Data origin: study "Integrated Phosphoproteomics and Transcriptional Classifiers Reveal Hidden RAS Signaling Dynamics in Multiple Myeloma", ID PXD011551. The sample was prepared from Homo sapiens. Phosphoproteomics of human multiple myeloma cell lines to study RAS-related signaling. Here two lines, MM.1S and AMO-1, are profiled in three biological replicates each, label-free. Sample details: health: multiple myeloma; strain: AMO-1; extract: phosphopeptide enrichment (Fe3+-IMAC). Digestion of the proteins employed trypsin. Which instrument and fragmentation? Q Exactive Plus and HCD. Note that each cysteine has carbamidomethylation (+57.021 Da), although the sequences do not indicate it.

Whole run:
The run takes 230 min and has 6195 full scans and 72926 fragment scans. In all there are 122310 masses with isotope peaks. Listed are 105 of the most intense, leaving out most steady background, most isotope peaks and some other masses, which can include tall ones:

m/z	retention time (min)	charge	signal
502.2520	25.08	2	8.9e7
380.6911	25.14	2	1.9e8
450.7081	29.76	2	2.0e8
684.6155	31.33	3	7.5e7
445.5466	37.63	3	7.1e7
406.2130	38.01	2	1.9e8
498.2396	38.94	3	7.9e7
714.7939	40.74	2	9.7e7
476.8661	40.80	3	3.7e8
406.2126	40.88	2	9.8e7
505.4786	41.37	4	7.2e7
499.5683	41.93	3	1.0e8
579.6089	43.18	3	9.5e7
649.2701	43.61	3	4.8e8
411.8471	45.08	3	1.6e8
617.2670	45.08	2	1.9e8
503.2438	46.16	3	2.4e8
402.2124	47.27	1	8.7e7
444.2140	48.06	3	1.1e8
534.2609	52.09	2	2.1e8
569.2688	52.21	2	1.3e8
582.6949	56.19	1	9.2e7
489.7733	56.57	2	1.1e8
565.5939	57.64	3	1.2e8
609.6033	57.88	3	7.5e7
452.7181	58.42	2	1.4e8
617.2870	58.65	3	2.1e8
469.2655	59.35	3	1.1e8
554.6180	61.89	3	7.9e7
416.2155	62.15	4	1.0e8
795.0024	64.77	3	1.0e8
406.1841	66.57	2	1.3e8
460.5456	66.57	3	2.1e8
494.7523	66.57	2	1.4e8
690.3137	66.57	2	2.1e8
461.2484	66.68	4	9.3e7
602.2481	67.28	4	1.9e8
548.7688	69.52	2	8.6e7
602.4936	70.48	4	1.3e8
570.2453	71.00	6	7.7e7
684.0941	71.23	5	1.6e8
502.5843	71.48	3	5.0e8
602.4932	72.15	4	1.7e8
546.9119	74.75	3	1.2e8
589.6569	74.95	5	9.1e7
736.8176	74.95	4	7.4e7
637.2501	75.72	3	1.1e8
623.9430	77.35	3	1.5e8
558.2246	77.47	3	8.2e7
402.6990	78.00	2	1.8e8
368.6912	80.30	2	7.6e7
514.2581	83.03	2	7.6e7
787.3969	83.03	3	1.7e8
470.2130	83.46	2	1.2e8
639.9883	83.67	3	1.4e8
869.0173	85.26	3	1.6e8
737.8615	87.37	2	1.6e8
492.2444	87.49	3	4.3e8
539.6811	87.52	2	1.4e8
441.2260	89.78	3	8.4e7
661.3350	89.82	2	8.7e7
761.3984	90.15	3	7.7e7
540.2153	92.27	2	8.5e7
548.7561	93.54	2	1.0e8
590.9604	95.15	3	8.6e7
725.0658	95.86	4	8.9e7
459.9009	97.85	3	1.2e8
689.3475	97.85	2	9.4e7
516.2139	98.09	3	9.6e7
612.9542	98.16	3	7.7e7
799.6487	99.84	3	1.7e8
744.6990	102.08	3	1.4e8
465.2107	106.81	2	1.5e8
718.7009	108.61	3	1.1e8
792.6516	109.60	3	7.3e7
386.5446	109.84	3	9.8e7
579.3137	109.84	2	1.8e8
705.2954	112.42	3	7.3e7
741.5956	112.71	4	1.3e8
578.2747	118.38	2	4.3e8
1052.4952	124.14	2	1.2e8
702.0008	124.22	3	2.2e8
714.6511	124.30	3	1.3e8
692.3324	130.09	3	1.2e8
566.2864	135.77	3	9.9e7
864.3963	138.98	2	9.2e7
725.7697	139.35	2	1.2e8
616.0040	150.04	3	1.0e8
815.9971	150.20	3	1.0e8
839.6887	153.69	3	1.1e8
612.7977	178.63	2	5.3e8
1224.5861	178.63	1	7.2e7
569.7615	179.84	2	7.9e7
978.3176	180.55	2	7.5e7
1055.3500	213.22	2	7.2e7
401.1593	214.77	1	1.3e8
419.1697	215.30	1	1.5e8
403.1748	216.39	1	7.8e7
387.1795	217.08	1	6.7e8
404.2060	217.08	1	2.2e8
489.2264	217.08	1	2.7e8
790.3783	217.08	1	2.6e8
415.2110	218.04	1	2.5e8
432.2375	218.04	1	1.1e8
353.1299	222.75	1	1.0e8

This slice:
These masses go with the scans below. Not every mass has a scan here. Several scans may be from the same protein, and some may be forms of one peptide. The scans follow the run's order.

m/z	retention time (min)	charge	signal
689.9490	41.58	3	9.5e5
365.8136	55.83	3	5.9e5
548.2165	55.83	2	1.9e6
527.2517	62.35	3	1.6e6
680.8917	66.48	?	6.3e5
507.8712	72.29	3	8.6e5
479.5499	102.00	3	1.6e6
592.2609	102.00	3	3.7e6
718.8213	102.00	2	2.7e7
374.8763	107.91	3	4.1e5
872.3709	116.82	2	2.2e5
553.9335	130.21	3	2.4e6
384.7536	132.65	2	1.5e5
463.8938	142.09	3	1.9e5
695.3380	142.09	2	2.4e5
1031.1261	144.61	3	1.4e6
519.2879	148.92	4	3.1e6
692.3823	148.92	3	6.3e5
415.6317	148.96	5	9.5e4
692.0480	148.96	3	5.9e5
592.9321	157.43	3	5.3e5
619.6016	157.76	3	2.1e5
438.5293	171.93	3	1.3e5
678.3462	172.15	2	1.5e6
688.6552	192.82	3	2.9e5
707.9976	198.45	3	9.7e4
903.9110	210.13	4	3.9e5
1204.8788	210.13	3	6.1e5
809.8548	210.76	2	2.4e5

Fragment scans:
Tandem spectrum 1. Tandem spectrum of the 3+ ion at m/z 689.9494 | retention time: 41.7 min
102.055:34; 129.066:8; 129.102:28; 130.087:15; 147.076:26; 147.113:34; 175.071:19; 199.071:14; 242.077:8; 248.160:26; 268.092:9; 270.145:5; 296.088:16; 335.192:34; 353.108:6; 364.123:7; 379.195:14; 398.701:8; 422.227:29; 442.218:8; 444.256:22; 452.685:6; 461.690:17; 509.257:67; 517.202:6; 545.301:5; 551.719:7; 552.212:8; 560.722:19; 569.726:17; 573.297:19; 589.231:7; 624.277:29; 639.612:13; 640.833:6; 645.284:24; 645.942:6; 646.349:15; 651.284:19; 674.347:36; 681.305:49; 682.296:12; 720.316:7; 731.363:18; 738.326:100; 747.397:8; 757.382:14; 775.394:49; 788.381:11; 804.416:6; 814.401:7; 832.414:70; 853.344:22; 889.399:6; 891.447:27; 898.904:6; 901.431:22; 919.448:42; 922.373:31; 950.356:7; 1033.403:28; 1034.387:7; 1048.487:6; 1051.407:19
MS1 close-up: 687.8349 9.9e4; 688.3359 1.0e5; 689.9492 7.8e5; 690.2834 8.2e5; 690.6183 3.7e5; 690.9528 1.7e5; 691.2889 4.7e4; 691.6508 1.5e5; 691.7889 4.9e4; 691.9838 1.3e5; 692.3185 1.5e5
Proposed peptide: SSLRETTGSES[Phospho]DGGDSSSTK
Confidence: confident, 99%
Next best: none found
Fragment matches: 102.055 (imm E) | 129.102 (y1-H2O) | 130.087 (y1-NH3) | 147.076 (a2) | 147.113 (y1) | 175.071 (b2) | 248.160 (y2) | 270.145 (b3-H2O) | 335.192 (y3) | 379.195 (b7-H2O²⁺) | 422.227 (y4) | 444.256 (b4) | 461.690 (y10-H3PO4²⁺) | 509.257 (y5) | 545.301 (a5) | 569.726 (y12-H3PO4²⁺) | 573.297 (b5) | 624.277 (y6) | 645.284 (b13-H3PO4²⁺) | 646.349 (a6) | 674.347 (b6) | 681.305 (y7) | 720.316 (y8-H2O) | 738.326 (y8) | 747.397 (a7) | 757.382 (b7-H2O) | 775.394 (b7) | 804.416 (a8) | 814.401 (b8-H2O) | 832.414 (b8) | 853.344 (y9) | 891.447 (a9) | 901.431 (b9-H2O) | 919.448 (b9) | 922.373 (y10-H3PO4) | 1048.487 (b10) | 1051.407 (y11-H3PO4)

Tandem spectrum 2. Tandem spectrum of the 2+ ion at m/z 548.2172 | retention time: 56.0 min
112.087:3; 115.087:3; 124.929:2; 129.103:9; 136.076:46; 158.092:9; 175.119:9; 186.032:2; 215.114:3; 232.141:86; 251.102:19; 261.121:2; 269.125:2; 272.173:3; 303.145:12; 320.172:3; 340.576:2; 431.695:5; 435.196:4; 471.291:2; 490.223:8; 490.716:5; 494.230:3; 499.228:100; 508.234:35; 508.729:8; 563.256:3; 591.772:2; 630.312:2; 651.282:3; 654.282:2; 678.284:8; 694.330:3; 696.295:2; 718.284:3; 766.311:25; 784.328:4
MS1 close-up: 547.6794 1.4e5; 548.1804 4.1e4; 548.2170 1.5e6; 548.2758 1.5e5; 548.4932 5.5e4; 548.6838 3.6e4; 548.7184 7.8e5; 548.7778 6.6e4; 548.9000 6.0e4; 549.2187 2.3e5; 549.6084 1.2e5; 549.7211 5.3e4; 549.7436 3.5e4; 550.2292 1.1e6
Proposed peptide: YRDS[Phospho]FDGR
Confidence: confident, 99%
Next best: none found
Fragment matches: 112.087 (imm R-NH3) | 136.076 (imm Y) | 158.092 (y1-NH3) | 175.119 (y1) | 215.114 (y2-NH3) | 232.141 (y2) | 303.145 (b2-NH3) | 320.172 (b2) | 435.196 (b3) | 499.228 (parent-H3PO4²⁺) | 563.256 (y5-H3PO4) | 678.284 (y6-H3PO4) | 766.311 (b6-H3PO4)

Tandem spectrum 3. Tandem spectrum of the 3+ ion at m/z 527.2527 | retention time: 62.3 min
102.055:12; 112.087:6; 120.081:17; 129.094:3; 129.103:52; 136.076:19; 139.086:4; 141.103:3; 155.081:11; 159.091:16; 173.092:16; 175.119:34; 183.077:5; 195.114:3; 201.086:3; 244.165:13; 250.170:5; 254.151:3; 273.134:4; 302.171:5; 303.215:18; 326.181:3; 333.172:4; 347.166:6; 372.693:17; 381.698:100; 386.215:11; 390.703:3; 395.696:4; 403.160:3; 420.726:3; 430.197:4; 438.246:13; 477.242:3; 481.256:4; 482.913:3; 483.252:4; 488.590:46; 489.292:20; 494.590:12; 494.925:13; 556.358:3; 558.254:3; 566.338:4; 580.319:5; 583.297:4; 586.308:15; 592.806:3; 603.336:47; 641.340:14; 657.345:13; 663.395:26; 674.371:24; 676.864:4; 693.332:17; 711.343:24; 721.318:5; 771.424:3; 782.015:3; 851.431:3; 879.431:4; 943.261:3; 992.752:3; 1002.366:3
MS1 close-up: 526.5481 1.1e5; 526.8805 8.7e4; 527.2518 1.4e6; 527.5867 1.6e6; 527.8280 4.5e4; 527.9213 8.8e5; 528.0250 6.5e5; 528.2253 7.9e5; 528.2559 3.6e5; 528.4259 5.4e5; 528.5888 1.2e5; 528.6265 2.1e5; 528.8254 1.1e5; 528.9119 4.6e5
Proposed peptide: EAVREGS[Phospho]PANWKR
Confidence: confident, 99%
Next best: none found
Fragment matches: 102.055 (a1) | 112.087 (imm R-NH3) | 159.091 (imm W) | 173.092 (a2) | 175.119 (y1) | 183.077 (b2-H2O) | 201.086 (b2) | 302.171 (y4²⁺) | 303.215 (y2) | 386.215 (y6²⁺) | 420.726 (y7-H3PO4²⁺) | 438.246 (b4-H2O) | 489.292 (y3) | 494.590 (parent-H3PO4³⁺) | 494.925 (parent-H3PO4³⁺ M+1) | 586.308 (y4-NH3) | 603.336 (y4) | 641.340 (y11-H3PO4²⁺) | 657.345 (y5-NH3) | 674.371 (y5) | 676.864 (y12-H3PO4²⁺) | 711.343 (b7-H3PO4) | 771.424 (y6) | 879.431 (b9-H3PO4)

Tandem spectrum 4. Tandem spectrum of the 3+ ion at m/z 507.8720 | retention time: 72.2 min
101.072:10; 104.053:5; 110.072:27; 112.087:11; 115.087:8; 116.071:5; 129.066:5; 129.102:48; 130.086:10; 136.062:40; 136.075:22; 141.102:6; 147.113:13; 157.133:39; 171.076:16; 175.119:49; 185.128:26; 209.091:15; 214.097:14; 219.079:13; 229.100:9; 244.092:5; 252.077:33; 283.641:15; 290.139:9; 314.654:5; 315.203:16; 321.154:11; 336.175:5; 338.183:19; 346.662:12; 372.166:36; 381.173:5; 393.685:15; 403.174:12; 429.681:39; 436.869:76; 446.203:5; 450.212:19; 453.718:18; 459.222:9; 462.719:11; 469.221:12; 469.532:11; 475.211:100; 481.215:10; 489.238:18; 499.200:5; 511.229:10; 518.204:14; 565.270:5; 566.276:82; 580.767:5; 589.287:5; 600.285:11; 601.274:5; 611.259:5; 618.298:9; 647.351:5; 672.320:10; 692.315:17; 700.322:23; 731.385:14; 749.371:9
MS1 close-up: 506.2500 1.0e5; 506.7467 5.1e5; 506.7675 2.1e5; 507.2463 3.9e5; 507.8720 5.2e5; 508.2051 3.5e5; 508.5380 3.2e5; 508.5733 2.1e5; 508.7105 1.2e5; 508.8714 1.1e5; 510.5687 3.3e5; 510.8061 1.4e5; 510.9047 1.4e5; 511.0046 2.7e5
Proposed peptide: DMRDS[Phospho]RDPMYR
Confidence: confident, 99%
Next best: none found
Fragment matches: 104.053 (imm M) | 112.087 (imm R-NH3) | 136.075 (imm Y) | 175.119 (y1) | 219.079 (a2) | 229.100 (internal PM) | 283.641 (y4²⁺) | 321.154 (y2-NH3) | 338.183 (y2) | 372.166 (b6-H3PO4²⁺) | 403.174 (b3) | 429.681 (b7-H3PO4²⁺) | 453.718 (y7-H3PO4²⁺) | 469.221 (y3) | 475.211 (parent-H3PO4³⁺) | 511.229 (y8-H3PO4²⁺) | 518.204 (b4) | 566.276 (y4) | 589.287 (y9-H3PO4²⁺)

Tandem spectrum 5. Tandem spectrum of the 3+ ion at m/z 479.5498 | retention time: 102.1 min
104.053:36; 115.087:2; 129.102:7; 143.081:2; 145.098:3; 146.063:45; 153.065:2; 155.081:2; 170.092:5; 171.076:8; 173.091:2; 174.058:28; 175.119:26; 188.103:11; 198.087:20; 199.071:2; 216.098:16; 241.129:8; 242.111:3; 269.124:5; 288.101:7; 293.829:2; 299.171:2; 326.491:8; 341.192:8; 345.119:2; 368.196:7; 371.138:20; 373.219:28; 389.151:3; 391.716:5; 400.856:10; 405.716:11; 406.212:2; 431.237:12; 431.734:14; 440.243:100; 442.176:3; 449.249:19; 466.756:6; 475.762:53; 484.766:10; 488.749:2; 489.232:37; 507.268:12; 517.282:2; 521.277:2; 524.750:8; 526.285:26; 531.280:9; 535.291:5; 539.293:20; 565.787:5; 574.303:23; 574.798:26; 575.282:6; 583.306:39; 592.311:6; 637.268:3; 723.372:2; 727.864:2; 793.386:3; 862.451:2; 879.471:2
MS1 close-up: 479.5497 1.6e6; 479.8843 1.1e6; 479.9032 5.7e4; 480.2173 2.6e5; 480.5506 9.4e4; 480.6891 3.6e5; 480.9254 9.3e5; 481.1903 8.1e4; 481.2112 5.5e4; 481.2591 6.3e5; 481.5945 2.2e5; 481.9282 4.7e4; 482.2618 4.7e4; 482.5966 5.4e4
Proposed peptide: [Acetyl]-MNTAPSRPS[Phospho]PTR
Confidence: confident, 98%
Next best: none found
Fragment matches: 104.053 (imm M) | 145.098 (internal TA-CO) | 146.063 (a1) | 155.081 (internal TA-H2O) | 173.091 (internal TA) | 174.058 (b1) | 175.119 (y1) | 188.103 (internal NT-CO) | 198.087 (internal NT-H2O) | 216.098 (internal NT) | 288.101 (b2) | 341.192 (internal PSR) | 371.138 (b3-H2O) | 373.219 (y3) | 389.151 (b3) | 391.716 (y7-H3PO4²⁺) | 440.243 (y8-H3PO4²⁺) | 442.176 (b4-H2O) | 475.762 (y9-H3PO4²⁺) | 489.232 (y8²⁺) | 524.750 (y9²⁺) | 526.285 (y10-H3PO4²⁺) | 539.293 (y5-H3PO4) | 583.306 (y11-H3PO4²⁺) | 637.268 (y5) | 879.471 (y8-H3PO4)

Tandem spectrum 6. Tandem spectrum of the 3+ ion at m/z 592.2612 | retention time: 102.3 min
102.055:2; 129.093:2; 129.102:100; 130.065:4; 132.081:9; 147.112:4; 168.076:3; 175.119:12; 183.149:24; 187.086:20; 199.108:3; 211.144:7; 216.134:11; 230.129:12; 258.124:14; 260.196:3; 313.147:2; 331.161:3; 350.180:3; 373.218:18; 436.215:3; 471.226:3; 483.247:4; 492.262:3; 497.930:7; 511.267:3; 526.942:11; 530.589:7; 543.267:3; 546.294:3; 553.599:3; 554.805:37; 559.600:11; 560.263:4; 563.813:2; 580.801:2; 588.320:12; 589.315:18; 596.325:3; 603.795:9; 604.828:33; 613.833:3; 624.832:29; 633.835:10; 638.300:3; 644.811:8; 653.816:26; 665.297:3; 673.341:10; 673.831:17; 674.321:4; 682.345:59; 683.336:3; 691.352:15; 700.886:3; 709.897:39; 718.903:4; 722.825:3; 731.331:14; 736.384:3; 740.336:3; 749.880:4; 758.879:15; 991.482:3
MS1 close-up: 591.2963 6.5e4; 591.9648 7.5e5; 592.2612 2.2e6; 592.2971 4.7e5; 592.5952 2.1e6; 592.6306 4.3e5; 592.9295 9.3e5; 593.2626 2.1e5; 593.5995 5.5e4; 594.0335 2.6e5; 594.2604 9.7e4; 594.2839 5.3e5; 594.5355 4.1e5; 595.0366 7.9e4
Proposed peptide: unassigned

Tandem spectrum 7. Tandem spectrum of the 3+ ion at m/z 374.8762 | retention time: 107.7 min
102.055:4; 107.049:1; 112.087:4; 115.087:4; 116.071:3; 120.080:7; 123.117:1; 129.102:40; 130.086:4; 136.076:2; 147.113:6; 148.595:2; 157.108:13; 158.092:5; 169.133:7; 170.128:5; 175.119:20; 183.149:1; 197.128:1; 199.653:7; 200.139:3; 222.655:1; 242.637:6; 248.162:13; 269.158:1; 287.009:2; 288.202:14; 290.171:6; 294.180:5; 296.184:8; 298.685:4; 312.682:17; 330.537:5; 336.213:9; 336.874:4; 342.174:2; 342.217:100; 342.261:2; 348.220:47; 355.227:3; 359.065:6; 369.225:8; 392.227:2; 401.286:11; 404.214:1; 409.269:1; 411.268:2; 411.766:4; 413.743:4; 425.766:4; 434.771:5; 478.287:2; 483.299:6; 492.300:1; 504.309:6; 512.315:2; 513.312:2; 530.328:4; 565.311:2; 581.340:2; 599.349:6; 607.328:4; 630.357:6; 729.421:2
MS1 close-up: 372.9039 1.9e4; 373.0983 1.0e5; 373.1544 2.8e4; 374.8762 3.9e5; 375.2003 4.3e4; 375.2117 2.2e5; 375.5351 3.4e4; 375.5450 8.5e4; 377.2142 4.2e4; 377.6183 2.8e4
Proposed peptide: RRLS[Phospho]ELLR
Confidence: confident, 99%
Next best: none found
Fragment matches: 102.055 (imm E) | 112.087 (imm R-NH3) | 148.595 (b2-NH3²⁺) | 157.108 (b2²⁺) | 158.092 (y1-NH3) | 175.119 (y1) | 248.162 (b4-H3PO4²⁺) | 288.202 (y2) | 296.184 (b2-NH3) | 312.682 (b5-H3PO4²⁺) | 342.217 (parent-H3PO4³⁺) | 369.225 (b6-H3PO4²⁺) | 401.286 (y3) | 409.269 (b3-NH3) | 425.766 (b7-H3PO4²⁺) | 434.771 (y7-H3PO4²⁺) | 512.315 (y4-H2O) | 530.328 (y4) | 599.349 (y5-H3PO4)

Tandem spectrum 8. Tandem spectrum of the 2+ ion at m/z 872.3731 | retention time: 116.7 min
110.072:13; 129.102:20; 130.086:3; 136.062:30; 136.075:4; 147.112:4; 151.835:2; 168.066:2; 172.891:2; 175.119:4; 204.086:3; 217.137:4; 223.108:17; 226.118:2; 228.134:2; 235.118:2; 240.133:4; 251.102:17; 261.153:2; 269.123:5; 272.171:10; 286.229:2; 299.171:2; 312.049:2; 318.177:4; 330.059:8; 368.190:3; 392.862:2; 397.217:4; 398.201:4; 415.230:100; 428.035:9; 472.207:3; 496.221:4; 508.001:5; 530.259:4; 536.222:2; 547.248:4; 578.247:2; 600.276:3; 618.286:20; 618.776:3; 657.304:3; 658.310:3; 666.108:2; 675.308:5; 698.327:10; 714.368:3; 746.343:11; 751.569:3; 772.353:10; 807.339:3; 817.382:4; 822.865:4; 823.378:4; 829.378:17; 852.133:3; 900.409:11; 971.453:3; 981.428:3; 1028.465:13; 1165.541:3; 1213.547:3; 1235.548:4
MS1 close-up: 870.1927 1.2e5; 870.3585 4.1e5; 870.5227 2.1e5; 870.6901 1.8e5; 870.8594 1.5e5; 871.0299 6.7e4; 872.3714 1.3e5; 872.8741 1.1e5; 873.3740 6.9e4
Proposed peptide: SYLS[Phospho]GGAGAAGGGGADPGNK
Confidence: confident, 99%
Next best: none found
Fragment matches: 129.102 (y1-H2O) | 130.086 (y1-NH3) | 136.075 (imm Y) | 147.112 (y1) | 223.108 (a2) | 251.102 (b2) | 261.153 (y2) | 269.123 (internal PGN) | 318.177 (y3) | 397.217 (y4-H2O) | 398.201 (y4-NH3) | 415.230 (y4) | 530.259 (y5) | 547.248 (b6-H3PO4) | 618.286 (b7-H3PO4) | 658.310 (y7) | 675.308 (b8-H3PO4) | 698.327 (y18-H3PO4²⁺) | 746.343 (b9-H3PO4) | 772.353 (y9) | 817.382 (b10-H3PO4) | 823.378 (parent-H3PO4²⁺) | 829.378 (y10) | 900.409 (y11) | 971.453 (y12) | 1028.465 (y13) | 1213.547 (y16)

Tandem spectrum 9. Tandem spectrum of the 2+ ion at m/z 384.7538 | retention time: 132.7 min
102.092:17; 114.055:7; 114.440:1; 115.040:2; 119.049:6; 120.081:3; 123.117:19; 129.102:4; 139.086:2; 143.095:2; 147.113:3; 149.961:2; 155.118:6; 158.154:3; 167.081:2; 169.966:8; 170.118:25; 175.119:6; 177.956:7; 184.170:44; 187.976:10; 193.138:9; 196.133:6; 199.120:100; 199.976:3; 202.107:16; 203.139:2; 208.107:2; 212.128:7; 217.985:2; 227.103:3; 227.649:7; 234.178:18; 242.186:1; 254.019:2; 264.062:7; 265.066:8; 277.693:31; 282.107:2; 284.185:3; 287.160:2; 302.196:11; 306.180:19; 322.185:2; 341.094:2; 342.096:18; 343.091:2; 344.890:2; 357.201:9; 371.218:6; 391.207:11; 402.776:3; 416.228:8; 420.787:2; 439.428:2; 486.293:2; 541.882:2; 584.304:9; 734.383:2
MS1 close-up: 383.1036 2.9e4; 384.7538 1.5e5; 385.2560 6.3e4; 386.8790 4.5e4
Proposed peptide: not identified

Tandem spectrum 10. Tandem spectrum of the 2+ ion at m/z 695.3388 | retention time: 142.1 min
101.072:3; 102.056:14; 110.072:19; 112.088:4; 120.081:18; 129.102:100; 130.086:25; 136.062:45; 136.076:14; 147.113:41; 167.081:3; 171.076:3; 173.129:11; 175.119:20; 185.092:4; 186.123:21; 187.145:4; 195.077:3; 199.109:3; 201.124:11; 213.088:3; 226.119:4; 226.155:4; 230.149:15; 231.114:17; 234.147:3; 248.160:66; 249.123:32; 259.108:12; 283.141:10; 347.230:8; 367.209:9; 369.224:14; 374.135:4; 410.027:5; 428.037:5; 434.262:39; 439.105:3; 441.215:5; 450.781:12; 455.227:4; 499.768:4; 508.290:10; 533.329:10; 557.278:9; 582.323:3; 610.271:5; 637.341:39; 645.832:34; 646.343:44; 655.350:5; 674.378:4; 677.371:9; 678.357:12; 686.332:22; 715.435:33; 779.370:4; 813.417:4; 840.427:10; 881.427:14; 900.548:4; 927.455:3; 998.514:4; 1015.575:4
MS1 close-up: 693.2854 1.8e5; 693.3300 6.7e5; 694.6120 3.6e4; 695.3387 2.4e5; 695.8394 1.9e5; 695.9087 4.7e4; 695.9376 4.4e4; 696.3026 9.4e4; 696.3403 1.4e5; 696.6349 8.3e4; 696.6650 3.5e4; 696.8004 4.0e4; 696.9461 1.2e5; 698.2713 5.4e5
Proposed peptide: EFDGKS[Phospho]LVSVTK
Confidence: confident, 99%
Next best: none found
Fragment matches: 102.056 (a1) | 120.081 (imm F) | 129.102 (y1-H2O) | 130.086 (y1-NH3) | 147.113 (y1) | 173.129 (internal VT-CO) | 186.123 (internal GK) | 201.124 (internal VT) | 230.149 (y2-H2O) | 248.160 (y2) | 249.123 (a2) | 259.108 (b2-H2O) | 347.230 (y3) | 374.135 (b3-H2O) | 434.262 (y4) | 450.781 (y9-H3PO4²⁺) | 499.768 (y9²⁺) | 508.290 (y10-H3PO4²⁺) | 533.329 (y5) | 557.278 (y10²⁺) | 646.343 (parent-H3PO4²⁺) | 686.332 (parent-H2O²⁺) | 715.435 (y7-H3PO4) | 813.417 (y7) | 900.548 (y9-H3PO4) | 1015.575 (y10-H3PO4)

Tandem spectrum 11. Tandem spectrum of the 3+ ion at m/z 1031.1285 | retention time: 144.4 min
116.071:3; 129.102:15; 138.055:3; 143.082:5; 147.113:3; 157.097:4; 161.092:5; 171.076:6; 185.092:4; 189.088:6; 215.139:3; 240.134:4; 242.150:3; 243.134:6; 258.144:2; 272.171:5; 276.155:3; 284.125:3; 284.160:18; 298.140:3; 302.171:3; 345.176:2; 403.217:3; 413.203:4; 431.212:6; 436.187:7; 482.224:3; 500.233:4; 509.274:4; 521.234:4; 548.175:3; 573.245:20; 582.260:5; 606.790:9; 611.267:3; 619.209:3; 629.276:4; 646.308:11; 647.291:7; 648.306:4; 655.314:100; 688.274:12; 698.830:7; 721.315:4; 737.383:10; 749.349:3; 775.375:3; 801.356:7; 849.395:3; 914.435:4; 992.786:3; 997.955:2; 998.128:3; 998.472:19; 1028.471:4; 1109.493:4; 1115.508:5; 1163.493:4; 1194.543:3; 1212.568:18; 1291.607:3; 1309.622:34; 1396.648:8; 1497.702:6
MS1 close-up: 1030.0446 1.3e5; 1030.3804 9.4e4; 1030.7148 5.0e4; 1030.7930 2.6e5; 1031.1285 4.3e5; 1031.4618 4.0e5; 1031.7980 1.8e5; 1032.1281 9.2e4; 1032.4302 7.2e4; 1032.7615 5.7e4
Proposed peptide: unidentified

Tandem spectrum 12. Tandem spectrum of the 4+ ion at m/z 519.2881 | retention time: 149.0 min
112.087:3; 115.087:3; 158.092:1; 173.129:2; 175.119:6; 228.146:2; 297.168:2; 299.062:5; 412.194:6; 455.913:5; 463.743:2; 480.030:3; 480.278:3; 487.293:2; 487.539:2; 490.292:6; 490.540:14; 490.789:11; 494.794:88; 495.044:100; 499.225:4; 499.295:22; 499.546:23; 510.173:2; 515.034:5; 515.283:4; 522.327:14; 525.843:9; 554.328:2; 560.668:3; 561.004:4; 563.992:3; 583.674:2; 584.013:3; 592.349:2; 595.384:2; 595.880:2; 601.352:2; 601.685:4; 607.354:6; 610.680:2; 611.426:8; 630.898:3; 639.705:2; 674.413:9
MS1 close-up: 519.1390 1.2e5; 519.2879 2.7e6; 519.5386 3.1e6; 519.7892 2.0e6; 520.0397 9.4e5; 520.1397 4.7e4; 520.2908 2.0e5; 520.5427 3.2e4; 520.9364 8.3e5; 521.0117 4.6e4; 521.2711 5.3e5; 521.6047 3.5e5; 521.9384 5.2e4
Proposed peptide: RAS[Phospho]DSLSARPSVRPLLLR
Confidence: fairly confident, 85%
Next best: none found
Fragment matches: 112.087 (imm R-NH3) | 158.092 (y1-NH3) | 175.119 (y1) | 228.146 (b2) | 297.168 (b3-H3PO4) | 412.194 (b4-H3PO4) | 463.743 (b9-H3PO4²⁺) | 494.794 (parent-H3PO4⁴⁺) | 495.044 (parent-H3PO4⁴⁺ M+1) | 499.225 (b5-H3PO4) | 510.173 (b4) | 515.034 (parent-NH3⁴⁺) | 515.283 (parent-NH3⁴⁺ M+1) | 522.327 (y14³⁺) | 525.843 (y9²⁺) | 560.668 (y15³⁺) | 561.004 (y15³⁺ M+1) | 595.384 (y10-NH3²⁺) | 595.880 (y10-NH3²⁺ M+1) | 611.426 (y5) | 630.898 (y11-NH3²⁺) | 674.413 (y12-NH3²⁺)

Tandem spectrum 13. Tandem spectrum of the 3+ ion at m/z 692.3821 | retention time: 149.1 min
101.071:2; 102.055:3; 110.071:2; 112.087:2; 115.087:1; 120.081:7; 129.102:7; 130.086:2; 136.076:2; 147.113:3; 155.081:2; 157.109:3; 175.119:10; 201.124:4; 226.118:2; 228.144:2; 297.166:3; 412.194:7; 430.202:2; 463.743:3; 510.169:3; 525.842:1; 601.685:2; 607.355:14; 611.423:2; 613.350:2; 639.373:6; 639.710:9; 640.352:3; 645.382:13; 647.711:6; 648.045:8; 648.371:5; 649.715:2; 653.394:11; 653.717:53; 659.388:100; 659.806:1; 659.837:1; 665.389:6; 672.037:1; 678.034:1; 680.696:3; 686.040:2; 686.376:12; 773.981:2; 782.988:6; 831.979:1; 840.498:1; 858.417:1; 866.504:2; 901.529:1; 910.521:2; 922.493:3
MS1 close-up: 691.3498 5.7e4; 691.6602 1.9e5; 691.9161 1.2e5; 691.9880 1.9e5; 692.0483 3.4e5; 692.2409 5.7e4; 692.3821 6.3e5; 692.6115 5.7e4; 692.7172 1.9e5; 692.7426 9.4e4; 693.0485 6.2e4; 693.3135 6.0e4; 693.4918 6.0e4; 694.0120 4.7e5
Proposed peptide: RAS[Phospho]DSLSARPSVRPLLLR with an M+1 precursor
Confidence: fairly confident, 85%
Next best: none found
Fragment matches: 112.087 (imm R-NH3) | 157.109 (y1-H2O) | 175.119 (y1) | 201.124 (internal SL) | 228.144 (b2) | 297.166 (b3-H3PO4) | 412.194 (b4-H3PO4) | 463.743 (b9-H3PO4²⁺) | 510.169 (b4) | 525.842 (y9²⁺) | 611.423 (y5) | 659.388 (parent-H3PO4³⁺) | 686.040 (parent-H2O³⁺) | 686.376 (parent-NH3³⁺) | 773.981 (y14-H2O²⁺) | 782.988 (y14²⁺) | 831.979 (y15-NH3²⁺) | 840.498 (y15²⁺) | 901.529 (b17-H3PO4²⁺) | 910.521 (y17-H3PO4²⁺)

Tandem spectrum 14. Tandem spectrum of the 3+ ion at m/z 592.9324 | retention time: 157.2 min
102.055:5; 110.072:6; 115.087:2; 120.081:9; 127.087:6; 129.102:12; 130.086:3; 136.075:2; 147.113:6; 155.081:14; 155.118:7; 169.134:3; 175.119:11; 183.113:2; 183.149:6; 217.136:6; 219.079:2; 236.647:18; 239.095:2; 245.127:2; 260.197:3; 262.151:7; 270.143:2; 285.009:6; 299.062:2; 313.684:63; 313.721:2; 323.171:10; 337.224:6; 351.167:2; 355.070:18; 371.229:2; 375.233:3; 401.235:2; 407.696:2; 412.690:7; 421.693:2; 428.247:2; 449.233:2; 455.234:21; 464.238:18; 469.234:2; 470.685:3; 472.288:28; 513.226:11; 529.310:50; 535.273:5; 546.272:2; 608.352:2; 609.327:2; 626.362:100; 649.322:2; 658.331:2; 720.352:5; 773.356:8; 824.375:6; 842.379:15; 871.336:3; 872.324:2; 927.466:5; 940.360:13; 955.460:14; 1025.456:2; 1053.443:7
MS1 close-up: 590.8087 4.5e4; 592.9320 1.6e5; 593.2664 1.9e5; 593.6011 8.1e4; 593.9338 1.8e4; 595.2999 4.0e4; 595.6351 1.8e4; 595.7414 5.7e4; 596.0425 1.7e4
Proposed peptide: LMRSS[Phospho]TDS[Phospho]LPGPISR
Confidence: tentative, 40%
Next best: LMRS[Phospho]STDS[Phospho]LPGPISR, tentative, 40%; LMRSST[Phospho]DS[Phospho]LPGPISR, doubtful, 20%
The peaks do not settle the modification site.
Fragment matches for the first candidate: 127.087 (internal PG-CO) | 155.081 (internal PG) | 175.119 (y1) | 217.136 (a2) | 236.647 (y4²⁺) | 262.151 (y2) | 313.684 (y6²⁺) | 375.233 (y3) | 401.235 (b3) | 470.685 (b8-H3PO4²⁺) | 472.288 (y4) | 529.310 (y5) | 608.352 (y6-H2O) | 626.362 (y6) | 658.331 (b6-H3PO4) | 773.356 (b7-H3PO4) | 871.336 (b7) | 940.360 (b8-H3PO4) | 1053.443 (b9-H3PO4)

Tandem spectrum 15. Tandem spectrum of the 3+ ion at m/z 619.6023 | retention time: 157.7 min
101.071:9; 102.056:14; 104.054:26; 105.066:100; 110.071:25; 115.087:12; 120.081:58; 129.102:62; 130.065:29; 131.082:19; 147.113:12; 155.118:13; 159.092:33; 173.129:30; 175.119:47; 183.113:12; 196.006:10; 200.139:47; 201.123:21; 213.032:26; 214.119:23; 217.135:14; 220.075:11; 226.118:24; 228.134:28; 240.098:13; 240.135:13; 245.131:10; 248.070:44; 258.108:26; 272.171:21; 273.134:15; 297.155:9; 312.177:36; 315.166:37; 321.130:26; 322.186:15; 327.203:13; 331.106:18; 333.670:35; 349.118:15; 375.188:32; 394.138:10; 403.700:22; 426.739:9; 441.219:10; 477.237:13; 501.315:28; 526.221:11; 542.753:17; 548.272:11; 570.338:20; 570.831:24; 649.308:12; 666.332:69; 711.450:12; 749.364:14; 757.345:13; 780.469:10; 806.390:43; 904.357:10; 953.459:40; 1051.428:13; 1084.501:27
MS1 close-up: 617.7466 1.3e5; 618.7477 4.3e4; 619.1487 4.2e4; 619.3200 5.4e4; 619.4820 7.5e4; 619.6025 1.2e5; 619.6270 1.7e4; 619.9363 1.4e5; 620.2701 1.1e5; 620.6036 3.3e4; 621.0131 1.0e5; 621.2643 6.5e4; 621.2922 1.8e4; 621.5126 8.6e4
Proposed peptide: SCTVNIMFGT[Phospho]PQEHR
Confidence: confident, 99%
Next best: none found
Fragment matches: 101.071 (imm Q) | 102.056 (imm E) | 104.054 (imm M) | 110.071 (imm H) | 120.081 (imm F) | 173.129 (internal TV-CO) | 175.119 (y1) | 183.113 (internal TV-H2O) | 200.139 (internal NI-CO) | 201.123 (internal TV) | 214.119 (internal VN) | 217.135 (internal IM-CO) | 220.075 (a2) | 226.118 (internal PQ) | 228.134 (internal NI) | 240.098 (internal QE-H2O) | 245.131 (internal IM) | 248.070 (b2) | 258.108 (internal QE) | 297.155 (internal TVN-H2O) | 312.177 (y2) | 315.166 (internal TVN) | 327.203 (internal VNI) | 331.106 (b3-H2O) | 333.670 (y5²⁺) | 349.118 (b3) | 375.188 (y6-H3PO4²⁺) | 403.700 (y7-H3PO4²⁺) | 441.219 (y3) | 477.237 (y8-H3PO4²⁺) | 526.221 (y8²⁺) | 542.753 (y9-H3PO4²⁺) | 649.308 (y5-NH3) | 666.332 (y5) | 749.364 (y6-H3PO4) | 806.390 (y7-H3PO4) | 953.459 (y8-H3PO4) | 1051.428 (y8) | 1084.501 (y9-H3PO4)

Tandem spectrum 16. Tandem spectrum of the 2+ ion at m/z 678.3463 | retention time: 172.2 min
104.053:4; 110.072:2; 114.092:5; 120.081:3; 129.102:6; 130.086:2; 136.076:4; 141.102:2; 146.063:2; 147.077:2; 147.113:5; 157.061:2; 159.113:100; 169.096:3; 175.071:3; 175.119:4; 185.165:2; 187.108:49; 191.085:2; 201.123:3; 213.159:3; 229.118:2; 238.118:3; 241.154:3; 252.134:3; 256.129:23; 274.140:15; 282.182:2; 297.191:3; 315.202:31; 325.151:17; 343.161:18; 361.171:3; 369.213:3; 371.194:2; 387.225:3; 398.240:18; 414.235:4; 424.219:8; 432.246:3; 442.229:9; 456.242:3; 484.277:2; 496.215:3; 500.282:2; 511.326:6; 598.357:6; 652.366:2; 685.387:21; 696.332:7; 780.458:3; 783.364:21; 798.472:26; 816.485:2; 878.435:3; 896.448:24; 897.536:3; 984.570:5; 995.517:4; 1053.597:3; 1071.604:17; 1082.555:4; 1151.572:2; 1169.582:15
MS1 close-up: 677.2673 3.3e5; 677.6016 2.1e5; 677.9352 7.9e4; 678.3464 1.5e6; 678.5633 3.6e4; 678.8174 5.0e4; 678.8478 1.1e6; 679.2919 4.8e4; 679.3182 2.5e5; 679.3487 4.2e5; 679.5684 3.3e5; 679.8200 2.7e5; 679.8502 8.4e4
Proposed peptide: SVSSVLSSLT[Phospho]PAK
Confidence: confident, 99%
Next best: none found
Fragment matches: 129.102 (y1-H2O) | 130.086 (y1-NH3) | 147.077 (internal SS-CO) | 147.113 (y1) | 157.061 (internal SS-H2O) | 159.113 (a2) | 169.096 (b2-H2O) | 175.071 (internal SS) | 185.165 (internal VL-CO) | 187.108 (b2) | 201.123 (y2-NH3) | 213.159 (internal VL) | 256.129 (b3-H2O) | 274.140 (b3) | 297.191 (y3-H2O) | 315.202 (y3) | 343.161 (b4-H2O) | 361.171 (b4) | 387.225 (internal SSVL) | 398.240 (y4-H3PO4) | 442.229 (b5-H2O) | 496.215 (y4) | 511.326 (y5-H3PO4) | 598.357 (y6-H3PO4) | 685.387 (y7-H3PO4) | 696.332 (y6) | 783.364 (y7) | 798.472 (y8-H3PO4) | 878.435 (y8-H2O) | 896.448 (y8) | 897.536 (y9-H3PO4) | 984.570 (y10-H3PO4) | 995.517 (y9) | 1071.604 (y11-H3PO4) | 1082.555 (y10) | 1151.572 (y11-H2O) | 1169.582 (y11)

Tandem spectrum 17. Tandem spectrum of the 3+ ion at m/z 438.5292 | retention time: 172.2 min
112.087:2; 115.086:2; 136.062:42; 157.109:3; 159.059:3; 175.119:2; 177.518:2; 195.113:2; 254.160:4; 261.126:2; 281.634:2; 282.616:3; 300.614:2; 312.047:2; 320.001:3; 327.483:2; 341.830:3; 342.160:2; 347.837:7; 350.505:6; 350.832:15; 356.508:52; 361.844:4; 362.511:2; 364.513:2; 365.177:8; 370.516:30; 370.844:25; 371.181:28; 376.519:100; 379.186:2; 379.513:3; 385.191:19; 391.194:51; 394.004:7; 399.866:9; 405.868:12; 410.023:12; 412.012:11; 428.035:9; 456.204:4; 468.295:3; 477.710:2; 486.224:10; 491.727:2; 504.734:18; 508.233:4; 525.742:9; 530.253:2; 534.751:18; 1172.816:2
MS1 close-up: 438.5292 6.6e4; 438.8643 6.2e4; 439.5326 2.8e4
Proposed peptide: no confident match

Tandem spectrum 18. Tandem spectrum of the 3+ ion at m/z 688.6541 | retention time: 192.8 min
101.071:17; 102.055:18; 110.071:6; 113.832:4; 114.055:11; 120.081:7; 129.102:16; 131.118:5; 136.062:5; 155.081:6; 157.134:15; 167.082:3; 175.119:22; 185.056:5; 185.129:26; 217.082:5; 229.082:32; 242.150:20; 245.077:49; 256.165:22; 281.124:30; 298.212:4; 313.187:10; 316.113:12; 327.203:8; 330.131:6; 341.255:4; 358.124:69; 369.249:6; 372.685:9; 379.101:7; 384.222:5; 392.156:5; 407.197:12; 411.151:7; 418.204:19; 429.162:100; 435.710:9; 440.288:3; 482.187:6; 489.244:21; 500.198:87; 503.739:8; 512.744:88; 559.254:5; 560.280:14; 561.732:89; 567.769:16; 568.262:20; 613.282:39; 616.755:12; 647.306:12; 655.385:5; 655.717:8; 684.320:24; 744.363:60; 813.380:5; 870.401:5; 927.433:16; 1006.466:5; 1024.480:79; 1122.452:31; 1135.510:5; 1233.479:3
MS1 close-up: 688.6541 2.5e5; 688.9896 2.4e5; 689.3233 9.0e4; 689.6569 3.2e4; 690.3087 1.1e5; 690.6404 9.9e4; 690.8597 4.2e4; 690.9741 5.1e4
Proposed peptide: none found

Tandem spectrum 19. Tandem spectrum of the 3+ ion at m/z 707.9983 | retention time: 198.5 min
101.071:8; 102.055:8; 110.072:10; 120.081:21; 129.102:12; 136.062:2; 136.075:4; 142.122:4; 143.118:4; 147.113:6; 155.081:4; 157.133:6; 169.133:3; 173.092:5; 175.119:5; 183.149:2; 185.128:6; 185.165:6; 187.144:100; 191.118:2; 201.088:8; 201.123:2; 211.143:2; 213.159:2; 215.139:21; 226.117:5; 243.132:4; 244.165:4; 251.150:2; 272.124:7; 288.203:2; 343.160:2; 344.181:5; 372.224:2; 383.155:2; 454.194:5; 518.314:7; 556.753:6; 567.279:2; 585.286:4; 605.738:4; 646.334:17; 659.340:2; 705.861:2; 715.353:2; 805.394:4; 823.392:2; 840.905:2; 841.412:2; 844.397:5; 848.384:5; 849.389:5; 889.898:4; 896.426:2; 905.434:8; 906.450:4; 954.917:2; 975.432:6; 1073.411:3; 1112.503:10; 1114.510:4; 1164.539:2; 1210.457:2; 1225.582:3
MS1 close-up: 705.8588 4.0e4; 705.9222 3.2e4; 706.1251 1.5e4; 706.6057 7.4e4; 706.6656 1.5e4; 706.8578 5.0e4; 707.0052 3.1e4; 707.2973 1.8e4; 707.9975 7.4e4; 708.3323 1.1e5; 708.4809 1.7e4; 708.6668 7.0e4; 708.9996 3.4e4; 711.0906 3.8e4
Proposed peptide: TIEAAEALLHMES[Phospho]PTCLR
Confidence: confident, 99%
Next best: none found
Fragment matches: 102.055 (imm E) | 110.072 (imm H) | 157.133 (internal AL-CO) | 173.092 (internal EA-CO) | 175.119 (y1) | 185.128 (internal AL) | 187.144 (a2) | 201.088 (internal EA) | 215.139 (b2) | 243.132 (internal IE) | 251.150 (internal LH) | 272.124 (internal EAA) | 288.203 (y2) | 343.160 (internal AAEA) | 344.181 (b3) | 556.753 (y9-H3PO4²⁺) | 605.738 (y9²⁺) | 646.334 (y5) | 715.353 (y6-H3PO4) | 805.394 (y14-H3PO4²⁺) | 840.905 (y15-H3PO4²⁺) | 841.412 (y15-H3PO4²⁺ M+1) | 844.397 (y7-H3PO4) | 889.898 (y15²⁺) | 905.434 (y16-H3PO4²⁺) | 975.432 (y8-H3PO4) | 1073.411 (y8) | 1112.503 (y9-H3PO4) | 1210.457 (y9) | 1225.582 (y10-H3PO4)

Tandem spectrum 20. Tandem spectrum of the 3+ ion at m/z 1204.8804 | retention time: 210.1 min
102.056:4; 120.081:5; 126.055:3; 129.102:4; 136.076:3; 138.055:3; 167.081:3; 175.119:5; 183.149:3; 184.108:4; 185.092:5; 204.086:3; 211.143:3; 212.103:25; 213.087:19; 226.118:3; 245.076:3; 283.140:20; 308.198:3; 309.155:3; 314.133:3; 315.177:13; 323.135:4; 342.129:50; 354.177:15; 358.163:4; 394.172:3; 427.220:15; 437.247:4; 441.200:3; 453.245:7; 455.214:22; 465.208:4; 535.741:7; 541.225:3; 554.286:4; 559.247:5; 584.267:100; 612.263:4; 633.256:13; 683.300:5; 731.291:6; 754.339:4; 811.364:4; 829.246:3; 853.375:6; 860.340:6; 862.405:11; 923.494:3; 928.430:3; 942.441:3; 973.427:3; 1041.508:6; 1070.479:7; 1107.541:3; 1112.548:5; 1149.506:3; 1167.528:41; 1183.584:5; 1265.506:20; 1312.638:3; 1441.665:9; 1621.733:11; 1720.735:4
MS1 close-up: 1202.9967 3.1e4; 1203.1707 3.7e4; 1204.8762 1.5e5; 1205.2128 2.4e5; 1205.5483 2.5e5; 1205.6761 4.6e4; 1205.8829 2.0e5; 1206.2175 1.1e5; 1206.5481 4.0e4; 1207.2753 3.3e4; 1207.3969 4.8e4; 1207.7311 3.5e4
Proposed peptide: LGLGIDEDEVAAEEPNAAVPDEIPPLEGDEDAS[Phospho]R
Confidence: fairly confident, 90%
Next best: none found
Fragment matches: 102.056 (imm E) | 175.119 (y1) | 183.149 (internal IP-CO) | 184.108 (internal PN-CO) | 185.092 (internal PD-CO) | 211.143 (internal IP) | 212.103 (internal PN) | 213.087 (internal PD) | 245.076 (internal DE) | 283.140 (internal PNA) | 308.198 (internal IPP) | 315.177 (y3-H3PO4) | 342.129 (internal PDE) | 354.177 (internal PNAA) | 358.163 (internal IDE) | 441.200 (internal VPDE) | 453.245 (internal PNAAV) | 455.214 (internal PDEI) | 535.741 (y10-H3PO4²⁺) | 559.247 (y5-H3PO4) | 584.267 (y11-H3PO4²⁺) | 633.256 (y11²⁺) | 731.291 (y7-H3PO4) | 811.364 (y15-H3PO4²⁺) | 860.340 (y8-H3PO4) | 942.441 (b9) | 973.427 (y9-H3PO4) | 1041.508 (b10) | 1070.479 (y10-H3PO4) | 1112.548 (b11) | 1167.528 (y11-H3PO4) | 1183.584 (b12) | 1265.506 (y11) | 1312.638 (b13) | 1441.665 (b14) | 1621.733 (y15-H3PO4)

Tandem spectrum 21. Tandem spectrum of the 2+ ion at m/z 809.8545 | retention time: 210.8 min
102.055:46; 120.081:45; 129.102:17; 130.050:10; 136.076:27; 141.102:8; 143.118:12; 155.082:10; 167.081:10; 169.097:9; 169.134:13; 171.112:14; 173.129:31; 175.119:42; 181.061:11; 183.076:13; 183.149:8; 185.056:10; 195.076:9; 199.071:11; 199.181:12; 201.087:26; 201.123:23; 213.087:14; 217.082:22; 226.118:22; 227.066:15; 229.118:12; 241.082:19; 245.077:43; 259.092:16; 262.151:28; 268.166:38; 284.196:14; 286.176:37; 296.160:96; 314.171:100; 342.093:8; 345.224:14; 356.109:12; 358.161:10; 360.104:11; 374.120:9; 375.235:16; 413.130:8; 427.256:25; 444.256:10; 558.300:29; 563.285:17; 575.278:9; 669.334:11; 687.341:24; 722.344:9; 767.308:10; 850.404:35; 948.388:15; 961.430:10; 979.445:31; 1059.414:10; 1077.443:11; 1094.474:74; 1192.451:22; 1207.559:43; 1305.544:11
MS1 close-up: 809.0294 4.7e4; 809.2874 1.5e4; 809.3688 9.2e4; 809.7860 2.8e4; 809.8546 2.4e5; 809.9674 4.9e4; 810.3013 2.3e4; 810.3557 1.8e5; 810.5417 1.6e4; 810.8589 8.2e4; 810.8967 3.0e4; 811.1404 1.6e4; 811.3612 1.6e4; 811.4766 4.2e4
Proposed peptide: [Acetyl]-ASILDEYENS[Phospho]LSR
Confidence: confident, 99%
Next best: none found
Fragment matches: 102.055 (imm E) | 136.076 (imm Y) | 173.129 (internal SI-CO) | 175.119 (y1) | 183.076 (b2-H2O) | 201.087 (b2) | 201.123 (internal SI) | 217.082 (internal DE-CO) | 227.066 (internal DE-H2O) | 229.118 (internal LD) | 245.077 (internal DE) | 262.151 (y2) | 286.176 (a3) | 296.160 (b3-H2O) | 314.171 (b3) | 358.161 (internal LDE) | 375.235 (y3) | 427.256 (b4) | 444.256 (y4-H3PO4) | 558.300 (y5-H3PO4) | 687.341 (y6-H3PO4) | 767.308 (y6-H2O) | 850.404 (y7-H3PO4) | 948.388 (y7) | 979.445 (y8-H3PO4) | 1059.414 (y8-H2O) | 1094.474 (y9-H3PO4) | 1192.451 (y9) | 1207.559 (y10-H3PO4) | 1305.544 (y10)

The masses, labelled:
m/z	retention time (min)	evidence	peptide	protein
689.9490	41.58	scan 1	SSLRETTGSES[Phospho]DGGDSSSTK	SH3KBP1
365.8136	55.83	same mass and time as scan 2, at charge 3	YRDS[Phospho]FDGR	NCOA5
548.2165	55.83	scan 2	YRDS[Phospho]FDGR	NCOA5
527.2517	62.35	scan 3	EAVREGS[Phospho]PANWKR	ACTL6A
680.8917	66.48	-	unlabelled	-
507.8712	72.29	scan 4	DMRDS[Phospho]RDPMYR	NCOA5
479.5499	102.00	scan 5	[Acetyl]-MNTAPSRPS[Phospho]PTR	NCOA5
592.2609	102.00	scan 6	unlabelled	-
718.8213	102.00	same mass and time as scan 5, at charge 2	[Acetyl]-MNTAPSRPS[Phospho]PTR	NCOA5
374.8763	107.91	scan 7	RRLS[Phospho]ELLR	HSP90AB1
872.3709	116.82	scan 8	SYLS[Phospho]GGAGAAGGGGADPGNK	YY1
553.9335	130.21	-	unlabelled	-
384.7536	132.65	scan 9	unlabelled	-
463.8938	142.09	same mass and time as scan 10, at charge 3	EFDGKS[Phospho]LVSVTK	HSP90AB1 (or a close relative)
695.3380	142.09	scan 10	EFDGKS[Phospho]LVSVTK	HSP90AB1 (or a close relative)
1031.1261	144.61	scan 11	unlabelled	-
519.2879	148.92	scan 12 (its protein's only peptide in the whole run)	RAS[Phospho]DSLSARPSVRPLLLR	ATP11C (rests on one peptide)
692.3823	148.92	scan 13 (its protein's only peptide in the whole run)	RAS[Phospho]DSLSARPSVRPLLLR with an M+1 precursor	ATP11C (rests on one peptide)
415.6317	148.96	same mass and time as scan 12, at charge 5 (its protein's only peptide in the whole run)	RAS[Phospho]DSLSARPSVRPLLLR	ATP11C (rests on one peptide)
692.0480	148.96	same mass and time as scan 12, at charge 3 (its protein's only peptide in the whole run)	RAS[Phospho]DSLSARPSVRPLLLR	ATP11C (rests on one peptide)
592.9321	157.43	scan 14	LMRSS[Phospho]TDS[Phospho]LPGPISR (site uncertain)	NCOA5
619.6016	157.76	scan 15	SCTVNIMFGT[Phospho]PQEHR	NCOA5
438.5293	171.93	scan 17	unlabelled	-
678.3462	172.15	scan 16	SVSSVLSSLT[Phospho]PAK	MTA1
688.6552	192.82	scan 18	unlabelled	-
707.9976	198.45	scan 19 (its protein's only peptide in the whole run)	TIEAAEALLHMES[Phospho]PTCLR	ELF2 (rests on one peptide)
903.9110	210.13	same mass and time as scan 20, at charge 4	LGLGIDEDEVAAEEPNAAVPDEIPPLEGDEDAS[Phospho]R	HSP90AB1
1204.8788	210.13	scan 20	LGLGIDEDEVAAEEPNAAVPDEIPPLEGDEDAS[Phospho]R	HSP90AB1
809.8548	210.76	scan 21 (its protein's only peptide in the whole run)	[Acetyl]-ASILDEYENS[Phospho]LSR	VPS18 (rests on one peptide)

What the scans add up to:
- Scans 2, 4, 5, 14 and 15: 5 peptides of Nuclear receptor coactivator 5 (NCOA5, Q9HCD5). These scans cover residues 1-12, 112-122, 148-155, 265-279 and 374-388 of its 579 residues.
- Scans 7, 10 and 20: 3 peptides of Heat shock protein HSP 90-beta (HSP90AB1, P08238). These scans cover residues 449-456, 527-538 and 686-719 of its 724 residues. 1 of the peptides could also come from a close relative.